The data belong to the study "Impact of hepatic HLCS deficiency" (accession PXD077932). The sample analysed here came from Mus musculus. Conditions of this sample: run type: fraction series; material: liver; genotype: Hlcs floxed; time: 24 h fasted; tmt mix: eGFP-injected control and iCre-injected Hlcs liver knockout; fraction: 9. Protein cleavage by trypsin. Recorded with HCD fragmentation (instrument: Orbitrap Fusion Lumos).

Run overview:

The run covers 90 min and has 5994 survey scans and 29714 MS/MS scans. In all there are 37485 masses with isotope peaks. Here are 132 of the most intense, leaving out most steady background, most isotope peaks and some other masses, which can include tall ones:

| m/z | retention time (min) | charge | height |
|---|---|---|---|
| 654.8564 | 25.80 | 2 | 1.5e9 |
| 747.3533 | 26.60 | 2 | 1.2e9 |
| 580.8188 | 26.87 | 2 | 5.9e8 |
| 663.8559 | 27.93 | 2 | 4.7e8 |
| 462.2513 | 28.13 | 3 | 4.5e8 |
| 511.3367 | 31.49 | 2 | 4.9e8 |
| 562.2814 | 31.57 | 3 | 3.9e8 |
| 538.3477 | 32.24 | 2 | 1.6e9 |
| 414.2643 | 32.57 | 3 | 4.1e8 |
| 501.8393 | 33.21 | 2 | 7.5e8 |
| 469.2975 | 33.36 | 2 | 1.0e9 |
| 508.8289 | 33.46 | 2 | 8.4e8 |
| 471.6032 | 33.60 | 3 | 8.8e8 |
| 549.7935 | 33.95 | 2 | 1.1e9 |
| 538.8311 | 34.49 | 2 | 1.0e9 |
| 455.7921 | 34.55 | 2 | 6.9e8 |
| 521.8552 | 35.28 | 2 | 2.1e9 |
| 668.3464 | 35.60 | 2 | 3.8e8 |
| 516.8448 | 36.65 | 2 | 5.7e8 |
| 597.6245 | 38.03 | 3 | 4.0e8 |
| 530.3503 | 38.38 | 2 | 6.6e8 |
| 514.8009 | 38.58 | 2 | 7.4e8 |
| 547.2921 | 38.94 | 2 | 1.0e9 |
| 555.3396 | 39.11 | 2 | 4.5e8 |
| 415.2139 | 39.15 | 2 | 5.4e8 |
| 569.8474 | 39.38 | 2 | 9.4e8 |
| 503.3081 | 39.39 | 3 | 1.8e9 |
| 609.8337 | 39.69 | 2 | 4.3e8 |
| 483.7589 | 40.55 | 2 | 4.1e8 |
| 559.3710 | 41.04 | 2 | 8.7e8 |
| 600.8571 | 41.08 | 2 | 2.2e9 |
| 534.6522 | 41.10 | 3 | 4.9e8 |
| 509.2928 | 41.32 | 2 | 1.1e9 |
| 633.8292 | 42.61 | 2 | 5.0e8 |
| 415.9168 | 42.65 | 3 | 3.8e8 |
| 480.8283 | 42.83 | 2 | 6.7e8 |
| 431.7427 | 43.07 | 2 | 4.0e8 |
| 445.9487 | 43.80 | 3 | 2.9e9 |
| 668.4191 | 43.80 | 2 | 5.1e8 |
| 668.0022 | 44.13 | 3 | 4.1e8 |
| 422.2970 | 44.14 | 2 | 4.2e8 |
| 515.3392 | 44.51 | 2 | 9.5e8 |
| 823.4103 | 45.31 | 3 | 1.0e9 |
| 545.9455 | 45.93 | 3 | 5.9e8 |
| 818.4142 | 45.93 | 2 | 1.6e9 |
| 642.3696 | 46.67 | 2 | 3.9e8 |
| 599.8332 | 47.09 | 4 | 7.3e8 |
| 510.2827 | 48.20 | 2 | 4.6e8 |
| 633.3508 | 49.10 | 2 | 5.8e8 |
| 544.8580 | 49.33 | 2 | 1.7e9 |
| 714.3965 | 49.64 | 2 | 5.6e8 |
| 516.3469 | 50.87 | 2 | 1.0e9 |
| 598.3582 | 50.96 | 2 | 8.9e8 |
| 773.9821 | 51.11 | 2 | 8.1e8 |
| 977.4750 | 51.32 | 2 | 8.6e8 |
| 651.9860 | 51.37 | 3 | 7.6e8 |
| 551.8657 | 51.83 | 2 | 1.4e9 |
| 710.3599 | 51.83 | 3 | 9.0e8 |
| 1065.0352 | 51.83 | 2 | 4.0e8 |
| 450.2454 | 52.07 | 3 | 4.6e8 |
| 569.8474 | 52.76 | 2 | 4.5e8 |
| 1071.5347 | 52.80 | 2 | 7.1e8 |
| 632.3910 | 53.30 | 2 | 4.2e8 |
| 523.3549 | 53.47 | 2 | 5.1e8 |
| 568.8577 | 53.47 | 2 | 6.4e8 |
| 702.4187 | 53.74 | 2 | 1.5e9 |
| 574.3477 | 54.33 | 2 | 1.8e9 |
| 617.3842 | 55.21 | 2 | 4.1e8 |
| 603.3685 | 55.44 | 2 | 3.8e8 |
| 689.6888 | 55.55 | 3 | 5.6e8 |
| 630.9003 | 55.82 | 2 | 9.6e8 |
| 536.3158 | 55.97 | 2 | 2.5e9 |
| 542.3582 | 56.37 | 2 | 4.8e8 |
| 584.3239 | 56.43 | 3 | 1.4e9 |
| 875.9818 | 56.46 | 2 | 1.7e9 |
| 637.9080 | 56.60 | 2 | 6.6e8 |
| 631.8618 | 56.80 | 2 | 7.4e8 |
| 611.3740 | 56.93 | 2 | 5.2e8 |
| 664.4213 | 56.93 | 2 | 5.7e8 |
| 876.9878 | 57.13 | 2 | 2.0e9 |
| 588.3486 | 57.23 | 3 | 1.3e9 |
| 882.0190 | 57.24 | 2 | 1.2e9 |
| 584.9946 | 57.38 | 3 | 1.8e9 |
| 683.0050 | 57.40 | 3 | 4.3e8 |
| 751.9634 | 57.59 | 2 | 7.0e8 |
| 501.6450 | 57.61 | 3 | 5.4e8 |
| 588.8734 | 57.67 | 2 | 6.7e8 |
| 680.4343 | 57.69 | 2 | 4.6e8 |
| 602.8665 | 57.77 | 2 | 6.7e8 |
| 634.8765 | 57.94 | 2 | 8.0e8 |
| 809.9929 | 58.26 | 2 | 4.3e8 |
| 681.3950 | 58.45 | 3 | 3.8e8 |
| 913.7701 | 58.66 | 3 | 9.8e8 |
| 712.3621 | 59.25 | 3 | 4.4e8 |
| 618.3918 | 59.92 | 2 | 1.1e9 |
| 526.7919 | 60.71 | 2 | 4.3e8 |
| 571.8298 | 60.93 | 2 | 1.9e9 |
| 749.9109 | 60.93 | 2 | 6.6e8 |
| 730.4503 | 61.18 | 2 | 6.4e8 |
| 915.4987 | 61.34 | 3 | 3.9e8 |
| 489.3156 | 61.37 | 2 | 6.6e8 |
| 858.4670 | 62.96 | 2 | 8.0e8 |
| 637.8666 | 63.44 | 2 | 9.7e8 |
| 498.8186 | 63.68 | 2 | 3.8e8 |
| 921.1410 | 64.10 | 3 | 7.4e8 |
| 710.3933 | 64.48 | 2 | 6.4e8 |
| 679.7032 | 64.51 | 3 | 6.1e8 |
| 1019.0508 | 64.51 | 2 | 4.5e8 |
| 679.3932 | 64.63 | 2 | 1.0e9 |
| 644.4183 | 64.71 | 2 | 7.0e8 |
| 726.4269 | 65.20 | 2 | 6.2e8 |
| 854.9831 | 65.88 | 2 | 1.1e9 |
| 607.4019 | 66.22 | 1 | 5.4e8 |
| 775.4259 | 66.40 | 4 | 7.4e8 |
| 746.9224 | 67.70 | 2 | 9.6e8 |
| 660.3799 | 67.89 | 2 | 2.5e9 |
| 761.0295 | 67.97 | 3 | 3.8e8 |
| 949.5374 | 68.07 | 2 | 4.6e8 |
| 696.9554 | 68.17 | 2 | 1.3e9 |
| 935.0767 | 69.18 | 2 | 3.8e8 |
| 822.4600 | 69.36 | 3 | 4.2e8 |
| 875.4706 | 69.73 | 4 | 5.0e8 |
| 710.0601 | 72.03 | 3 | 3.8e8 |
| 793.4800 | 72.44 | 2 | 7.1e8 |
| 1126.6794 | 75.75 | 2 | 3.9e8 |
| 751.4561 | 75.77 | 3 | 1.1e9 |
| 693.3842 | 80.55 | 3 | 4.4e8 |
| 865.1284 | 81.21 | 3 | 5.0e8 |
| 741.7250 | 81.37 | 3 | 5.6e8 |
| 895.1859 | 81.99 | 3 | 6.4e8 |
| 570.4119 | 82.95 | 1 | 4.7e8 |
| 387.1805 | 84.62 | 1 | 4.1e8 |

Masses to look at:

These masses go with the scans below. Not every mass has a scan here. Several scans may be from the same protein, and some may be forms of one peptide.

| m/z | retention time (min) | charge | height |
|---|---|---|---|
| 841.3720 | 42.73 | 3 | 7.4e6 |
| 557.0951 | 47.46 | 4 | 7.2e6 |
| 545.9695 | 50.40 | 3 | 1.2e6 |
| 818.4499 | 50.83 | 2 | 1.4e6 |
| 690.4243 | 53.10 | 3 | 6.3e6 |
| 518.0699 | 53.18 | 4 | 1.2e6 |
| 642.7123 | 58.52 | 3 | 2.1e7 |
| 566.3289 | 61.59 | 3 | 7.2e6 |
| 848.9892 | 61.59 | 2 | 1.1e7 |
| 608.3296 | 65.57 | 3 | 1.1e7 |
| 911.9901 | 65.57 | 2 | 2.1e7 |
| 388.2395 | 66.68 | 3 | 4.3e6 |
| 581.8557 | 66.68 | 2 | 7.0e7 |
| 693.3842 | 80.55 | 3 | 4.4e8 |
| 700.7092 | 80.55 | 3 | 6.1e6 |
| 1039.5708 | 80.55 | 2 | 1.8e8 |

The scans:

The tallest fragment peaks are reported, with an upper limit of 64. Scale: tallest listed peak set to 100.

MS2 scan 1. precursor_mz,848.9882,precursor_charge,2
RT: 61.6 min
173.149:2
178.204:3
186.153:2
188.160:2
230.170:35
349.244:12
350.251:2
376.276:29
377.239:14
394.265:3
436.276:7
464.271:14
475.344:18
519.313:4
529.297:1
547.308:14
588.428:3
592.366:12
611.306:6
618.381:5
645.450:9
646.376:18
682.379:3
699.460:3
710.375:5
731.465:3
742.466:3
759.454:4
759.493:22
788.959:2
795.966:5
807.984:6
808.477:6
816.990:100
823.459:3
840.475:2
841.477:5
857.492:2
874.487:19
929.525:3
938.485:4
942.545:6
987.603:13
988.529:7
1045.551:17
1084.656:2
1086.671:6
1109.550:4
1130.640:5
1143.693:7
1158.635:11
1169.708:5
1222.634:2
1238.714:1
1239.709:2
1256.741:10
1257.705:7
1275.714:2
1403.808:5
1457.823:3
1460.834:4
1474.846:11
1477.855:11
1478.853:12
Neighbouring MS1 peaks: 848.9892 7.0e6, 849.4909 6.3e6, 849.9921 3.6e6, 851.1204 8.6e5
Suggested sequence: (tmt)-FSM(ox)VIDNGIVK(tmt), probability 99%
From: Peroxiredoxin-5, mitochondrial (Prdx5, P99029)
Fragment assignments:
  230.170 intact tag
  349.244 a1
  376.276 y1
  377.239 b1
  436.276 a2
  464.271 b2
  475.344 y2
  547.308 b3-CH4SO
  588.428 y3
  611.306 b3
  645.450 y4
  646.376 b4-CH4SO
  682.379 a4
  710.375 b4
  742.466 y5-NH3
  759.493 y5
  816.990 precursor-CH4SO++
  823.459 b5
  840.475 precursor-NH3++
  857.492 y6-NH3
  874.487 b6-CH4SO
  938.485 b6
  987.603 y7
  988.529 b7-CH4SO
  1045.551 b8-CH4SO
  1086.671 y8
  1109.550 b8
  1158.635 b9-CH4SO
  1169.708 y9-CH4SO
  1222.634 b9
  1256.741 y10-CH4SO
  1257.705 b10-CH4SO

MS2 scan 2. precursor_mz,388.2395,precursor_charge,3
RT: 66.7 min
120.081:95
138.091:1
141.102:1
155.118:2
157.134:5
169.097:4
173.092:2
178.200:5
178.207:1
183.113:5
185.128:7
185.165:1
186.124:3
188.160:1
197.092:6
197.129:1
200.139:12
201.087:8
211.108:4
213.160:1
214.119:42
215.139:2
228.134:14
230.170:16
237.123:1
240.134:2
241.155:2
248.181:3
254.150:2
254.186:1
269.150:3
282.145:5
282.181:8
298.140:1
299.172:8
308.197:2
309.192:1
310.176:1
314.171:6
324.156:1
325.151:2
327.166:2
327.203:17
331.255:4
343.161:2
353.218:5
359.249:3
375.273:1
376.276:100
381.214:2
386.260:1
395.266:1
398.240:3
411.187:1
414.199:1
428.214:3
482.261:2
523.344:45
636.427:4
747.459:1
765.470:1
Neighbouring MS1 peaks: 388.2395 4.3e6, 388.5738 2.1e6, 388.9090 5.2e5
Suggested sequence: VNLAELFK(tmt), probability 99%
From: Peroxiredoxin-5, mitochondrial (Prdx5, P99029)
Fragment assignments:
  120.081 imm. F
  157.134 internal-LA-CO
  173.092 internal-AE-CO
  185.128 internal-LA
  186.124 a2
  197.092 b2-NH3
  200.139 internal-NL-CO
  201.087 internal-AE
  214.119 b2
  228.134 internal-NL
  230.170 intact tag
  299.172 internal-NLA
  309.192 b3-H2O
  310.176 b3-NH3
  314.171 internal-LAE
  327.203 b3
  359.249 y1-NH3
  376.276 y1
  381.214 b4-NH3
  398.240 b4
  428.214 internal-NLAE
  523.344 y2
  636.427 y3
  747.459 y4-H2O
  765.470 y4

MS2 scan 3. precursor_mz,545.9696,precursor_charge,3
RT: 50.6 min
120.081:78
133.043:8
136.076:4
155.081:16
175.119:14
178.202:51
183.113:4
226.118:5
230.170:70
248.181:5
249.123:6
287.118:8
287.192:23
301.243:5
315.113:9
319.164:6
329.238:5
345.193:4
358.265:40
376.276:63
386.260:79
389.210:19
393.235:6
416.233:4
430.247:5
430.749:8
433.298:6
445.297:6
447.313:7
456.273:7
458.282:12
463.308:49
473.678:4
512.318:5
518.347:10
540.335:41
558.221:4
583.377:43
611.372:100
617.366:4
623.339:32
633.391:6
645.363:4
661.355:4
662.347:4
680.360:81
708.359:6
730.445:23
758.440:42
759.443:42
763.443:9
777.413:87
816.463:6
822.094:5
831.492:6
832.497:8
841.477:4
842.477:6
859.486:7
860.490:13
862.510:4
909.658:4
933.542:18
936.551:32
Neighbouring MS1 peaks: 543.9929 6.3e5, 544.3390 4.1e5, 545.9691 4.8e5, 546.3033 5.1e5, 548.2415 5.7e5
Suggested sequence: (tmt)-GVPGAFTPGC(cam)SK(tmt), probability 99%
From: Peroxiredoxin-5, mitochondrial (Prdx5, P99029)
Fragment assignments:
  120.081 imm. F
  133.043 imm. C(cam)
  155.081 internal-PG
  226.118 internal-PGA
  230.170 intact tag
  249.123 internal-FT
  287.192 b1
  315.113 internal-PGC(cam)
  358.265 a2
  376.276 y1
  386.260 b2
  389.210 y5++
  445.297 y2-H2O
  463.308 y2
  540.335 b4
  583.377 a5
  611.372 b5
  623.339 y3
  662.347 y4-H2O
  680.360 y4
  730.445 a6
  758.440 b6
  777.413 y5
  831.492 a7
  841.477 b7-H2O
  859.486 b7

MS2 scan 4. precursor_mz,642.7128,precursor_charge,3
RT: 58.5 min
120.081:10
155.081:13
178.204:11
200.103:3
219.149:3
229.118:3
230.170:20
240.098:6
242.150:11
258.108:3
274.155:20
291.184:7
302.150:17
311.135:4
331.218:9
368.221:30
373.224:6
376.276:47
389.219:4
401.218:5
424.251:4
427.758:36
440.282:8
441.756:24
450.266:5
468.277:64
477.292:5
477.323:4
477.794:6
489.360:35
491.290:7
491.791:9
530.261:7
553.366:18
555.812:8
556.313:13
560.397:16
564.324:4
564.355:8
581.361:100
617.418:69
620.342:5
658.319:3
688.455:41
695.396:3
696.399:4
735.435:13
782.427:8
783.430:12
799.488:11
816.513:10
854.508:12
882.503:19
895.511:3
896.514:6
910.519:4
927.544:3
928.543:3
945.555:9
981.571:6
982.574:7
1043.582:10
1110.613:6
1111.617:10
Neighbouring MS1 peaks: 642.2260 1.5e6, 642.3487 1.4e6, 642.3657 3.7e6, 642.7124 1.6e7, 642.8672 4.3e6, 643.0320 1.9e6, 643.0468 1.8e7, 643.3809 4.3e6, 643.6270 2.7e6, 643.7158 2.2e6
Suggested sequence: (tmt)-THLPGFVEQAGALK(tmt), probability 99%
From: Peroxiredoxin-5, mitochondrial (Prdx5, P99029)
Fragment assignments:
  120.081 imm. F
  155.081 internal-PG
  200.103 internal-QA
  229.118 internal-VE
  230.170 intact tag
  240.098 internal-EQ-H2O
  242.150 internal-GAL
  258.108 internal-EQ
  291.184 b3++
  302.150 internal-PGF
  331.218 b1
  368.221 b5++
  376.276 y1
  401.218 internal-PGFV
  440.282 a2
  441.756 b6++
  450.266 b2-H2O
  468.277 b2
  489.360 y2
  491.290 b7++
  530.261 internal-PGFVE
  553.366 a3
  555.812 b8++
  560.397 y3
  581.361 b3
  617.418 y4
  658.319 internal-PGFVEQ
  688.455 y5
  735.435 b5
  799.488 y6-NH3
  816.513 y6
  854.508 a6
  882.503 b6
  927.544 y7-H2O
  928.543 y7-H2O isotope
  945.555 y7
  981.571 b7
  982.574 b7 isotope
  1110.613 b8

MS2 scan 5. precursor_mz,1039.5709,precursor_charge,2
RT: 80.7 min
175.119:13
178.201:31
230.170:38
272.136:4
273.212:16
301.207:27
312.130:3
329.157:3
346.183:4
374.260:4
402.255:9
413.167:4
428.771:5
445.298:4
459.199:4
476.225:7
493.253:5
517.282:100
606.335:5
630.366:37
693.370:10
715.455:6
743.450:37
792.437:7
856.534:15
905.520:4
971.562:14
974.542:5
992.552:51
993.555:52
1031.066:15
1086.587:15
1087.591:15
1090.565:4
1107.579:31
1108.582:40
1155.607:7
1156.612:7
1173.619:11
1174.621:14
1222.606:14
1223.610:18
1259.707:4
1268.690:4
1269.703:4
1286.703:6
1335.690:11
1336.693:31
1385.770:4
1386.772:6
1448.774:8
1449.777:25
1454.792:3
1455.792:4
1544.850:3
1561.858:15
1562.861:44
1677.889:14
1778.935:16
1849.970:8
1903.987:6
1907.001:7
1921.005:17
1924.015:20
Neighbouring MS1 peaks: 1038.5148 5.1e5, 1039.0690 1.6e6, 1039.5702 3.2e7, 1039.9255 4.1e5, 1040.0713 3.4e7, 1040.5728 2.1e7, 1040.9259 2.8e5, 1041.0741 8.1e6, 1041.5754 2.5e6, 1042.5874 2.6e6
Suggested sequence: (tmt)-ATDLLLDDSLVSLFGNR, probability 99%
From: Peroxiredoxin-5, mitochondrial (Prdx5, P99029)
Fragment assignments:
  175.119 y1
  230.170 intact tag
  272.136 y2-NH3
  273.212 a1
  301.207 b1
  329.157 y3-NH3
  346.183 y3
  374.260 a2
  402.255 b2
  476.225 y4-NH3
  493.253 y4
  517.282 b3
  606.335 y5
  630.366 b4
  693.370 y6
  715.455 a5
  743.450 b5
  792.437 y7
  856.534 b6
  905.520 y8
  971.562 b7
  974.542 y9-H2O
  992.552 y9
  993.555 y9 isotope
  1031.066 precursor-NH3++
  1086.587 b8
  1087.591 b8 isotope
  1107.579 y10
  1108.582 y10 isotope
  1155.607 b9-H2O
  1156.612 b9-H2O isotope
  1173.619 b9
  1174.621 b9 isotope
  1222.606 y11
  1223.610 y11 isotope
  1268.690 b10-H2O
  1269.703 b10-H2O isotope
  1286.703 b10
  1335.690 y12
  1385.770 b11
  1386.772 b11 isotope
  1448.774 y13
  1454.792 b12-H2O
  1455.792 b12-H2O isotope
  1561.858 y14

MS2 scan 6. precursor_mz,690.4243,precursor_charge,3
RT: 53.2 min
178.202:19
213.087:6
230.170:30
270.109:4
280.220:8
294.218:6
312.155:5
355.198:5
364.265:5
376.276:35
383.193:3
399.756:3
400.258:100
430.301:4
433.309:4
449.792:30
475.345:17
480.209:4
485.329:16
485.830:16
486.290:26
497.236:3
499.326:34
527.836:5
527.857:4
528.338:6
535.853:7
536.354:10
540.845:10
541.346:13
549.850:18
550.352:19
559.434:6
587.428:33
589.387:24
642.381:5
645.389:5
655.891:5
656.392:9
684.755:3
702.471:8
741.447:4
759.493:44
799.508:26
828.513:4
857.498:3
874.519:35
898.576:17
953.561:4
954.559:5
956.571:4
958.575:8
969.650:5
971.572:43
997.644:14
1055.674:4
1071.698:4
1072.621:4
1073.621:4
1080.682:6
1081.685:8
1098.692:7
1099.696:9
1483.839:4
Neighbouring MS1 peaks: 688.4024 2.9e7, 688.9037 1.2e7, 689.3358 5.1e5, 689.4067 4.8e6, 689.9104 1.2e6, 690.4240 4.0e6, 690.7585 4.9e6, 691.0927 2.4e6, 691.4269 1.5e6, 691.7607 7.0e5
Suggested sequence: (tmt)-K(tmt)PDVVTPN(deam)GLNVK(tmt), probability 99%
From: Glycogen [starch] synthase, liver (Gys2, Q8VCB3)
Fragment assignments:
  213.087 internal-PD
  230.170 intact tag
  270.109 internal-PN(deam)G
  294.218 b1++
  312.155 internal-PDV
  376.276 y1
  383.193 internal-PN(deam)GL
  400.258 b3++
  449.792 b4++
  475.345 y2
  486.290 y7++
  497.236 internal-PN(deam)GLN
  499.326 b5++
  540.845 b6-H2O++
  541.346 b6-H2O++ isotope
  549.850 b6++
  550.352 b6++ isotope
  559.434 a1
  587.428 b1
  589.387 y3
  655.891 b8++
  684.755 precursor-NH3+++
  702.471 y4
  759.493 y5
  799.508 b3
  857.498 y6-NH3
  874.519 y6
  898.576 b4
  969.650 a5
  971.572 y7
  997.644 b5
  1072.621 y8
  1073.621 y8 isotope
  1080.682 b6-H2O
  1081.685 b6-H2O isotope
  1098.692 b6
  1099.696 b6 isotope

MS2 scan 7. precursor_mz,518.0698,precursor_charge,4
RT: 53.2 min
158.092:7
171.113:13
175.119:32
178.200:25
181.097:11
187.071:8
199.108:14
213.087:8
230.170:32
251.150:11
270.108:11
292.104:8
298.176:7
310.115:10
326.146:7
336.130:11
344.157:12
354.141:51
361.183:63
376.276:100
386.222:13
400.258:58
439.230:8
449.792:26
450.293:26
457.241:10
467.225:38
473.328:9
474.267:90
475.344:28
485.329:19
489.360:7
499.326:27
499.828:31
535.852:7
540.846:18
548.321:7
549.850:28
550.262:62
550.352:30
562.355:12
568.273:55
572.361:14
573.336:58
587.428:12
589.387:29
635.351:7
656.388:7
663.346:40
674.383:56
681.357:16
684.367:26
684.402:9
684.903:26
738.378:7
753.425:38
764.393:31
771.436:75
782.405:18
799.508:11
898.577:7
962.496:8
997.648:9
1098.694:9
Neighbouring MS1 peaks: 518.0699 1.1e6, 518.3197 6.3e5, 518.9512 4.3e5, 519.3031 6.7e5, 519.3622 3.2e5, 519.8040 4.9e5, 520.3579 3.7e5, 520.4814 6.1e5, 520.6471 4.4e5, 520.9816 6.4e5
Same neutral mass as scan 6, at another charge and at about the same time. Recurring here: that scan's b4++, b5, b5++, b6, b6++, y1, y2 and y3.
Suggested sequence: (tmt)-K(tmt)PDVVTPN(deam)GLNVK(tmt), probability 90%
From: Glycogen [starch] synthase, liver (Gys2, Q8VCB3)
Fragment assignments:
  230.170 intact tag
  270.108 internal-PN(deam)G
  298.176 internal-VTP
  376.276 y1
  400.258 b3++
  449.792 b4++
  450.293 b4++ isotope
  475.344 y2
  499.326 b5++
  499.828 b5++ isotope
  540.846 b6-H2O++
  549.850 b6++
  550.352 b6++ isotope
  572.361 y3-NH3
  587.428 b1
  589.387 y3
  684.402 b9++
  799.508 b3
  898.577 b4
  997.648 b5
  1098.694 b6

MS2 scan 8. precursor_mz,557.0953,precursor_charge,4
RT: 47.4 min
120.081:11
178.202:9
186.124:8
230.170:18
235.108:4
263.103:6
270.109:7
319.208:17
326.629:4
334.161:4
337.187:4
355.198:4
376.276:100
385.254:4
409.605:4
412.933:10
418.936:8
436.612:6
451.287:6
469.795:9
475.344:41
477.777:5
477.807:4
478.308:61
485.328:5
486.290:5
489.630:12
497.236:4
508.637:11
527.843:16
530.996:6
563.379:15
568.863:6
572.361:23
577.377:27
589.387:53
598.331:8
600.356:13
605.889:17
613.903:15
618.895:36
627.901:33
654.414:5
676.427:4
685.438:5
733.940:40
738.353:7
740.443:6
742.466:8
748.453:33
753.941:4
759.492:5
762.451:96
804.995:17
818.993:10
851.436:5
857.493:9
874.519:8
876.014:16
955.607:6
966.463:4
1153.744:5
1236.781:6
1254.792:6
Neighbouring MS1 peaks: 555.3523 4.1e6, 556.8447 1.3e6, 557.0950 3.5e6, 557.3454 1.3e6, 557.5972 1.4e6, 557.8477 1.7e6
Against scan 6, this peptide measures about 156.10 Da heavier. Recurring here: that scan's y1, y2, y3, y5, y6 and y7++. Moved by the same mass, divided by the ion's charge: that scan's b3 to 955.607 (b4 here), b3++ to 478.308 (b4++ here), b4++ to 527.843 (b5++ here), b5 to 1153.744 (b6 here), b5++ to 577.377 (b6++ here).
Suggested sequence: (tmt)-RK(tmt)PDVVTPN(deam)GLNVK(tmt), probability 99%
From: Glycogen [starch] synthase, liver (Gys2, Q8VCB3)
Fragment assignments:
  230.170 intact tag
  270.109 internal-PN(deam)G
  319.208 b4+++
  376.276 y1
  385.254 b6+++
  418.936 b7+++
  451.287 b8+++
  469.795 b4-NH3++
  475.344 y2
  477.777 y7-NH3++
  478.308 b4++
  486.290 y7++
  489.630 b9+++
  497.236 internal-PN(deam)GLN
  508.637 b10+++
  527.843 b5++
  568.863 b6-NH3++
  572.361 y3-NH3
  577.377 b6++
  589.387 y3
  618.895 b7-H2O++
  627.901 b7++
  676.427 b8++
  685.438 y4-NH3
  733.940 b9++
  742.466 y5-NH3
  753.941 b10-NH3++
  759.492 y5
  762.451 b10++
  818.993 b11++
  857.493 y6-NH3
  874.519 y6
  876.014 b12++
  955.607 b4
  1153.744 b6
  1236.781 b7-H2O
  1254.792 b7

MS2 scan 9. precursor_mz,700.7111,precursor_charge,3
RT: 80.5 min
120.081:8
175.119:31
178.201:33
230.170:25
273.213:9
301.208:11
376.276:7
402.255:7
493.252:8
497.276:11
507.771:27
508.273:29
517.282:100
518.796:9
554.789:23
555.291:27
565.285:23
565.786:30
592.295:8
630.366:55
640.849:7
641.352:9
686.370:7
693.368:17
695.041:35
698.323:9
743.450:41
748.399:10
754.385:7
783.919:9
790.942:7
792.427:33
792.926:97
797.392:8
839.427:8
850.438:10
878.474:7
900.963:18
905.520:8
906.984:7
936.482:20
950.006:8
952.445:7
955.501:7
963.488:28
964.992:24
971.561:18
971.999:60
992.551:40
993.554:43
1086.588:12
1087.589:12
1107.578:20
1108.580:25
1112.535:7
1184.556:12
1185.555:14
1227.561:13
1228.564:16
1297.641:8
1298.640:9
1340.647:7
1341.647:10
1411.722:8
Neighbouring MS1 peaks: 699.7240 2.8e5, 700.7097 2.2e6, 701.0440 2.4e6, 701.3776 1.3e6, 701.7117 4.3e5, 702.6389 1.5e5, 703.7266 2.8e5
Compared with scan 5, the neutral mass is about 21.98 Da heavier. Recurring here: that scan's b4, b5, y1, y4, y6, y8, y9 and y10. Shifted by that mass: that scan's b8 to 1108.580.
Suggested sequence: (tmt)-ATDLLLDDSLVSLFGNR, carrying a sodium ion in place of a proton (+21.982 Da) at an undetermined site, probability 90%
From: Peroxiredoxin-5, mitochondrial (Prdx5, P99029)
Fragment assignments:
  120.081 imm. F
  175.119 y1
  230.170 intact tag
  273.213 a1
  301.208 b1
  402.255 b2
  493.252 y4
  517.282 b3
  630.366 b4
  693.368 y6
  695.041 precursor-NH3+++
  743.450 b5
  905.520 y8
  992.551 y9
  993.554 y9 isotope
  1107.578 y10
  1108.580 b8
  1227.561 y11-NH3
  1228.564 y11-NH3 isotope
  1340.647 y12-NH3
  1341.647 y12-NH3 isotope

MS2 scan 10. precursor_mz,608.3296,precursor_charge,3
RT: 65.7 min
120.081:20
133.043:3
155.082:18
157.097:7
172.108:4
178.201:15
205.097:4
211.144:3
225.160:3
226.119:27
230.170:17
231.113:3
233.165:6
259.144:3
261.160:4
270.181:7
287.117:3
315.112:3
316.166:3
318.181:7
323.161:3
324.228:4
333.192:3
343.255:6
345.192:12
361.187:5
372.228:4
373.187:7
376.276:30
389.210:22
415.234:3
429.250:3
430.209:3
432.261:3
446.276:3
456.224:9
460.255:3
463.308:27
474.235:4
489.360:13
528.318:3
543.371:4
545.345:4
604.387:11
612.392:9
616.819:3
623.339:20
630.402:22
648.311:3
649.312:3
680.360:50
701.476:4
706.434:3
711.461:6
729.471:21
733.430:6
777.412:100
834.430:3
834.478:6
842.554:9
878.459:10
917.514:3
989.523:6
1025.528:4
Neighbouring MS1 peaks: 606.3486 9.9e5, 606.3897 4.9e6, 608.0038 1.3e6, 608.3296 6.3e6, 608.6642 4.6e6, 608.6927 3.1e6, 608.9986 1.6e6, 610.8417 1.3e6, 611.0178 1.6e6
Relative to scan 3, this peptide measures about 187.08 Da heavier. Recurring here: scan 3's y1, y2, y3, y4, y5 and y5++.
Suggested sequence: GVLFGVPGAFTPGC(cam)SK(tmt), probability 99%
From: Peroxiredoxin-5, mitochondrial (Prdx5, P99029)
Fragment assignments:
  120.081 imm. F
  133.043 imm. C(cam)
  155.082 internal-PG
  157.097 b2
  205.097 internal-FG
  226.119 internal-PGA
  230.170 intact tag
  233.165 internal-LF-CO
  261.160 internal-LF
  270.181 b3
  315.112 internal-PGC(cam)
  318.181 internal-LFG
  373.187 internal-PGAF
  376.276 y1
  389.210 y5++
  463.308 y2
  474.235 internal-PGAFT
  616.819 y10-H2O++
  623.339 y3
  680.360 y4
  777.412 y5
  878.459 y6
  1025.528 y7

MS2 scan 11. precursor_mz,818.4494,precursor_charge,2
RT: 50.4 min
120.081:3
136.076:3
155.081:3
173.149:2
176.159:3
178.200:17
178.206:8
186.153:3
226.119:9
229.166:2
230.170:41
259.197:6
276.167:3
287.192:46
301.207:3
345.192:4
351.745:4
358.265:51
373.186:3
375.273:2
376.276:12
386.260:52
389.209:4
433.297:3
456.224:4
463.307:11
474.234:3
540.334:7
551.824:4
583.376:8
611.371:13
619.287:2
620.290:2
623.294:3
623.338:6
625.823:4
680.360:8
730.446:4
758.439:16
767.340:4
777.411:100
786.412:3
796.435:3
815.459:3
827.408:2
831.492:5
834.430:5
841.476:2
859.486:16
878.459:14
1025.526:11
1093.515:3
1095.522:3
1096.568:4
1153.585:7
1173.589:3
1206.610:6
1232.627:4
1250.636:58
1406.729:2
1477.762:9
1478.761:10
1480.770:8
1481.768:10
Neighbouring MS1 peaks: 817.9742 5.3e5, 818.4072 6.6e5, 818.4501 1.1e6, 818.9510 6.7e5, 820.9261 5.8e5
Same neutral mass as scan 3, in a different charge state and at about the same time. Shared peaks include scan 3's b5, b6, b7, y1, y2, y3, y4 and y5.
Suggested sequence: (tmt)-GVPGAFTPGC(cam)SK(tmt), probability 99%
From: Peroxiredoxin-5, mitochondrial (Prdx5, P99029)
Fragment assignments:
  120.081 imm. F
  155.081 internal-PG
  226.119 internal-PGA
  230.170 intact tag
  259.197 a1
  287.192 b1
  358.265 a2
  373.186 internal-PGAF
  376.276 y1
  386.260 b2
  463.307 y2
  474.234 internal-PGAFT
  540.334 b4
  583.376 a5
  611.371 b5
  623.338 y3
  625.823 y10++
  680.360 y4
  730.446 a6
  758.439 b6
  777.411 y5
  831.492 a7
  841.476 b7-H2O
  859.486 b7
  878.459 y6
  1025.526 y7
  1096.568 y8
  1153.585 y9
  1173.589 b10
  1232.627 y10-H2O
  1250.636 y10

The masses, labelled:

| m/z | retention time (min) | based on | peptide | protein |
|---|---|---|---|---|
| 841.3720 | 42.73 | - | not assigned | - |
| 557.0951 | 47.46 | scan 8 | (tmt)-RK(tmt)PDVVTPN(deam)GLNVK(tmt) | Gys2 |
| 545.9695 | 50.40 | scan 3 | (tmt)-GVPGAFTPGC(cam)SK(tmt) | Prdx5 |
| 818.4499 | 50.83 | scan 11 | (tmt)-GVPGAFTPGC(cam)SK(tmt) | Prdx5 |
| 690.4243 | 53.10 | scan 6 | (tmt)-K(tmt)PDVVTPN(deam)GLNVK(tmt) | Gys2 |
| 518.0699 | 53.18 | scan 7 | (tmt)-K(tmt)PDVVTPN(deam)GLNVK(tmt) | Gys2 |
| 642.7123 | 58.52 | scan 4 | (tmt)-THLPGFVEQAGALK(tmt) | Prdx5 |
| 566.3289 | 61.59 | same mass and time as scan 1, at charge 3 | (tmt)-FSM(ox)VIDNGIVK(tmt) | Prdx5 |
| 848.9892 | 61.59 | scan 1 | (tmt)-FSM(ox)VIDNGIVK(tmt) | Prdx5 |
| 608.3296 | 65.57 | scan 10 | GVLFGVPGAFTPGC(cam)SK(tmt) | Prdx5 |
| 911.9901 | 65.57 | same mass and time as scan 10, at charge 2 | GVLFGVPGAFTPGC(cam)SK(tmt) | Prdx5 |
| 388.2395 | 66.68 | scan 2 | VNLAELFK(tmt) | Prdx5 |
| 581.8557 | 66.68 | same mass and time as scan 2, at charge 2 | VNLAELFK(tmt) | Prdx5 |
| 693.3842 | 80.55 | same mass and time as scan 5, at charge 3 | (tmt)-ATDLLLDDSLVSLFGNR | Prdx5 |
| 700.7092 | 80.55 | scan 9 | (tmt)-ATDLLLDDSLVSLFGNR with a sodium ion in place of a proton (+21.982 Da); the site is not settled | Prdx5 |
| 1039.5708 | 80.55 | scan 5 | (tmt)-ATDLLLDDSLVSLFGNR | Prdx5 |

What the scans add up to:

- Scans 1, 2, 3, 4, 5, 9, 10 and 11: 6 peptides of Peroxiredoxin-5, mitochondrial (Prdx5, P99029). These scans cover residues 72-79, 83-112, 156-172 and 177-187 of its 210 residues.
- Scans 6, 7 and 8: 2 peptides of Glycogen [starch] synthase, liver (Gys2, Q8VCB3). These scans cover residues 272-285 of its 704 residues.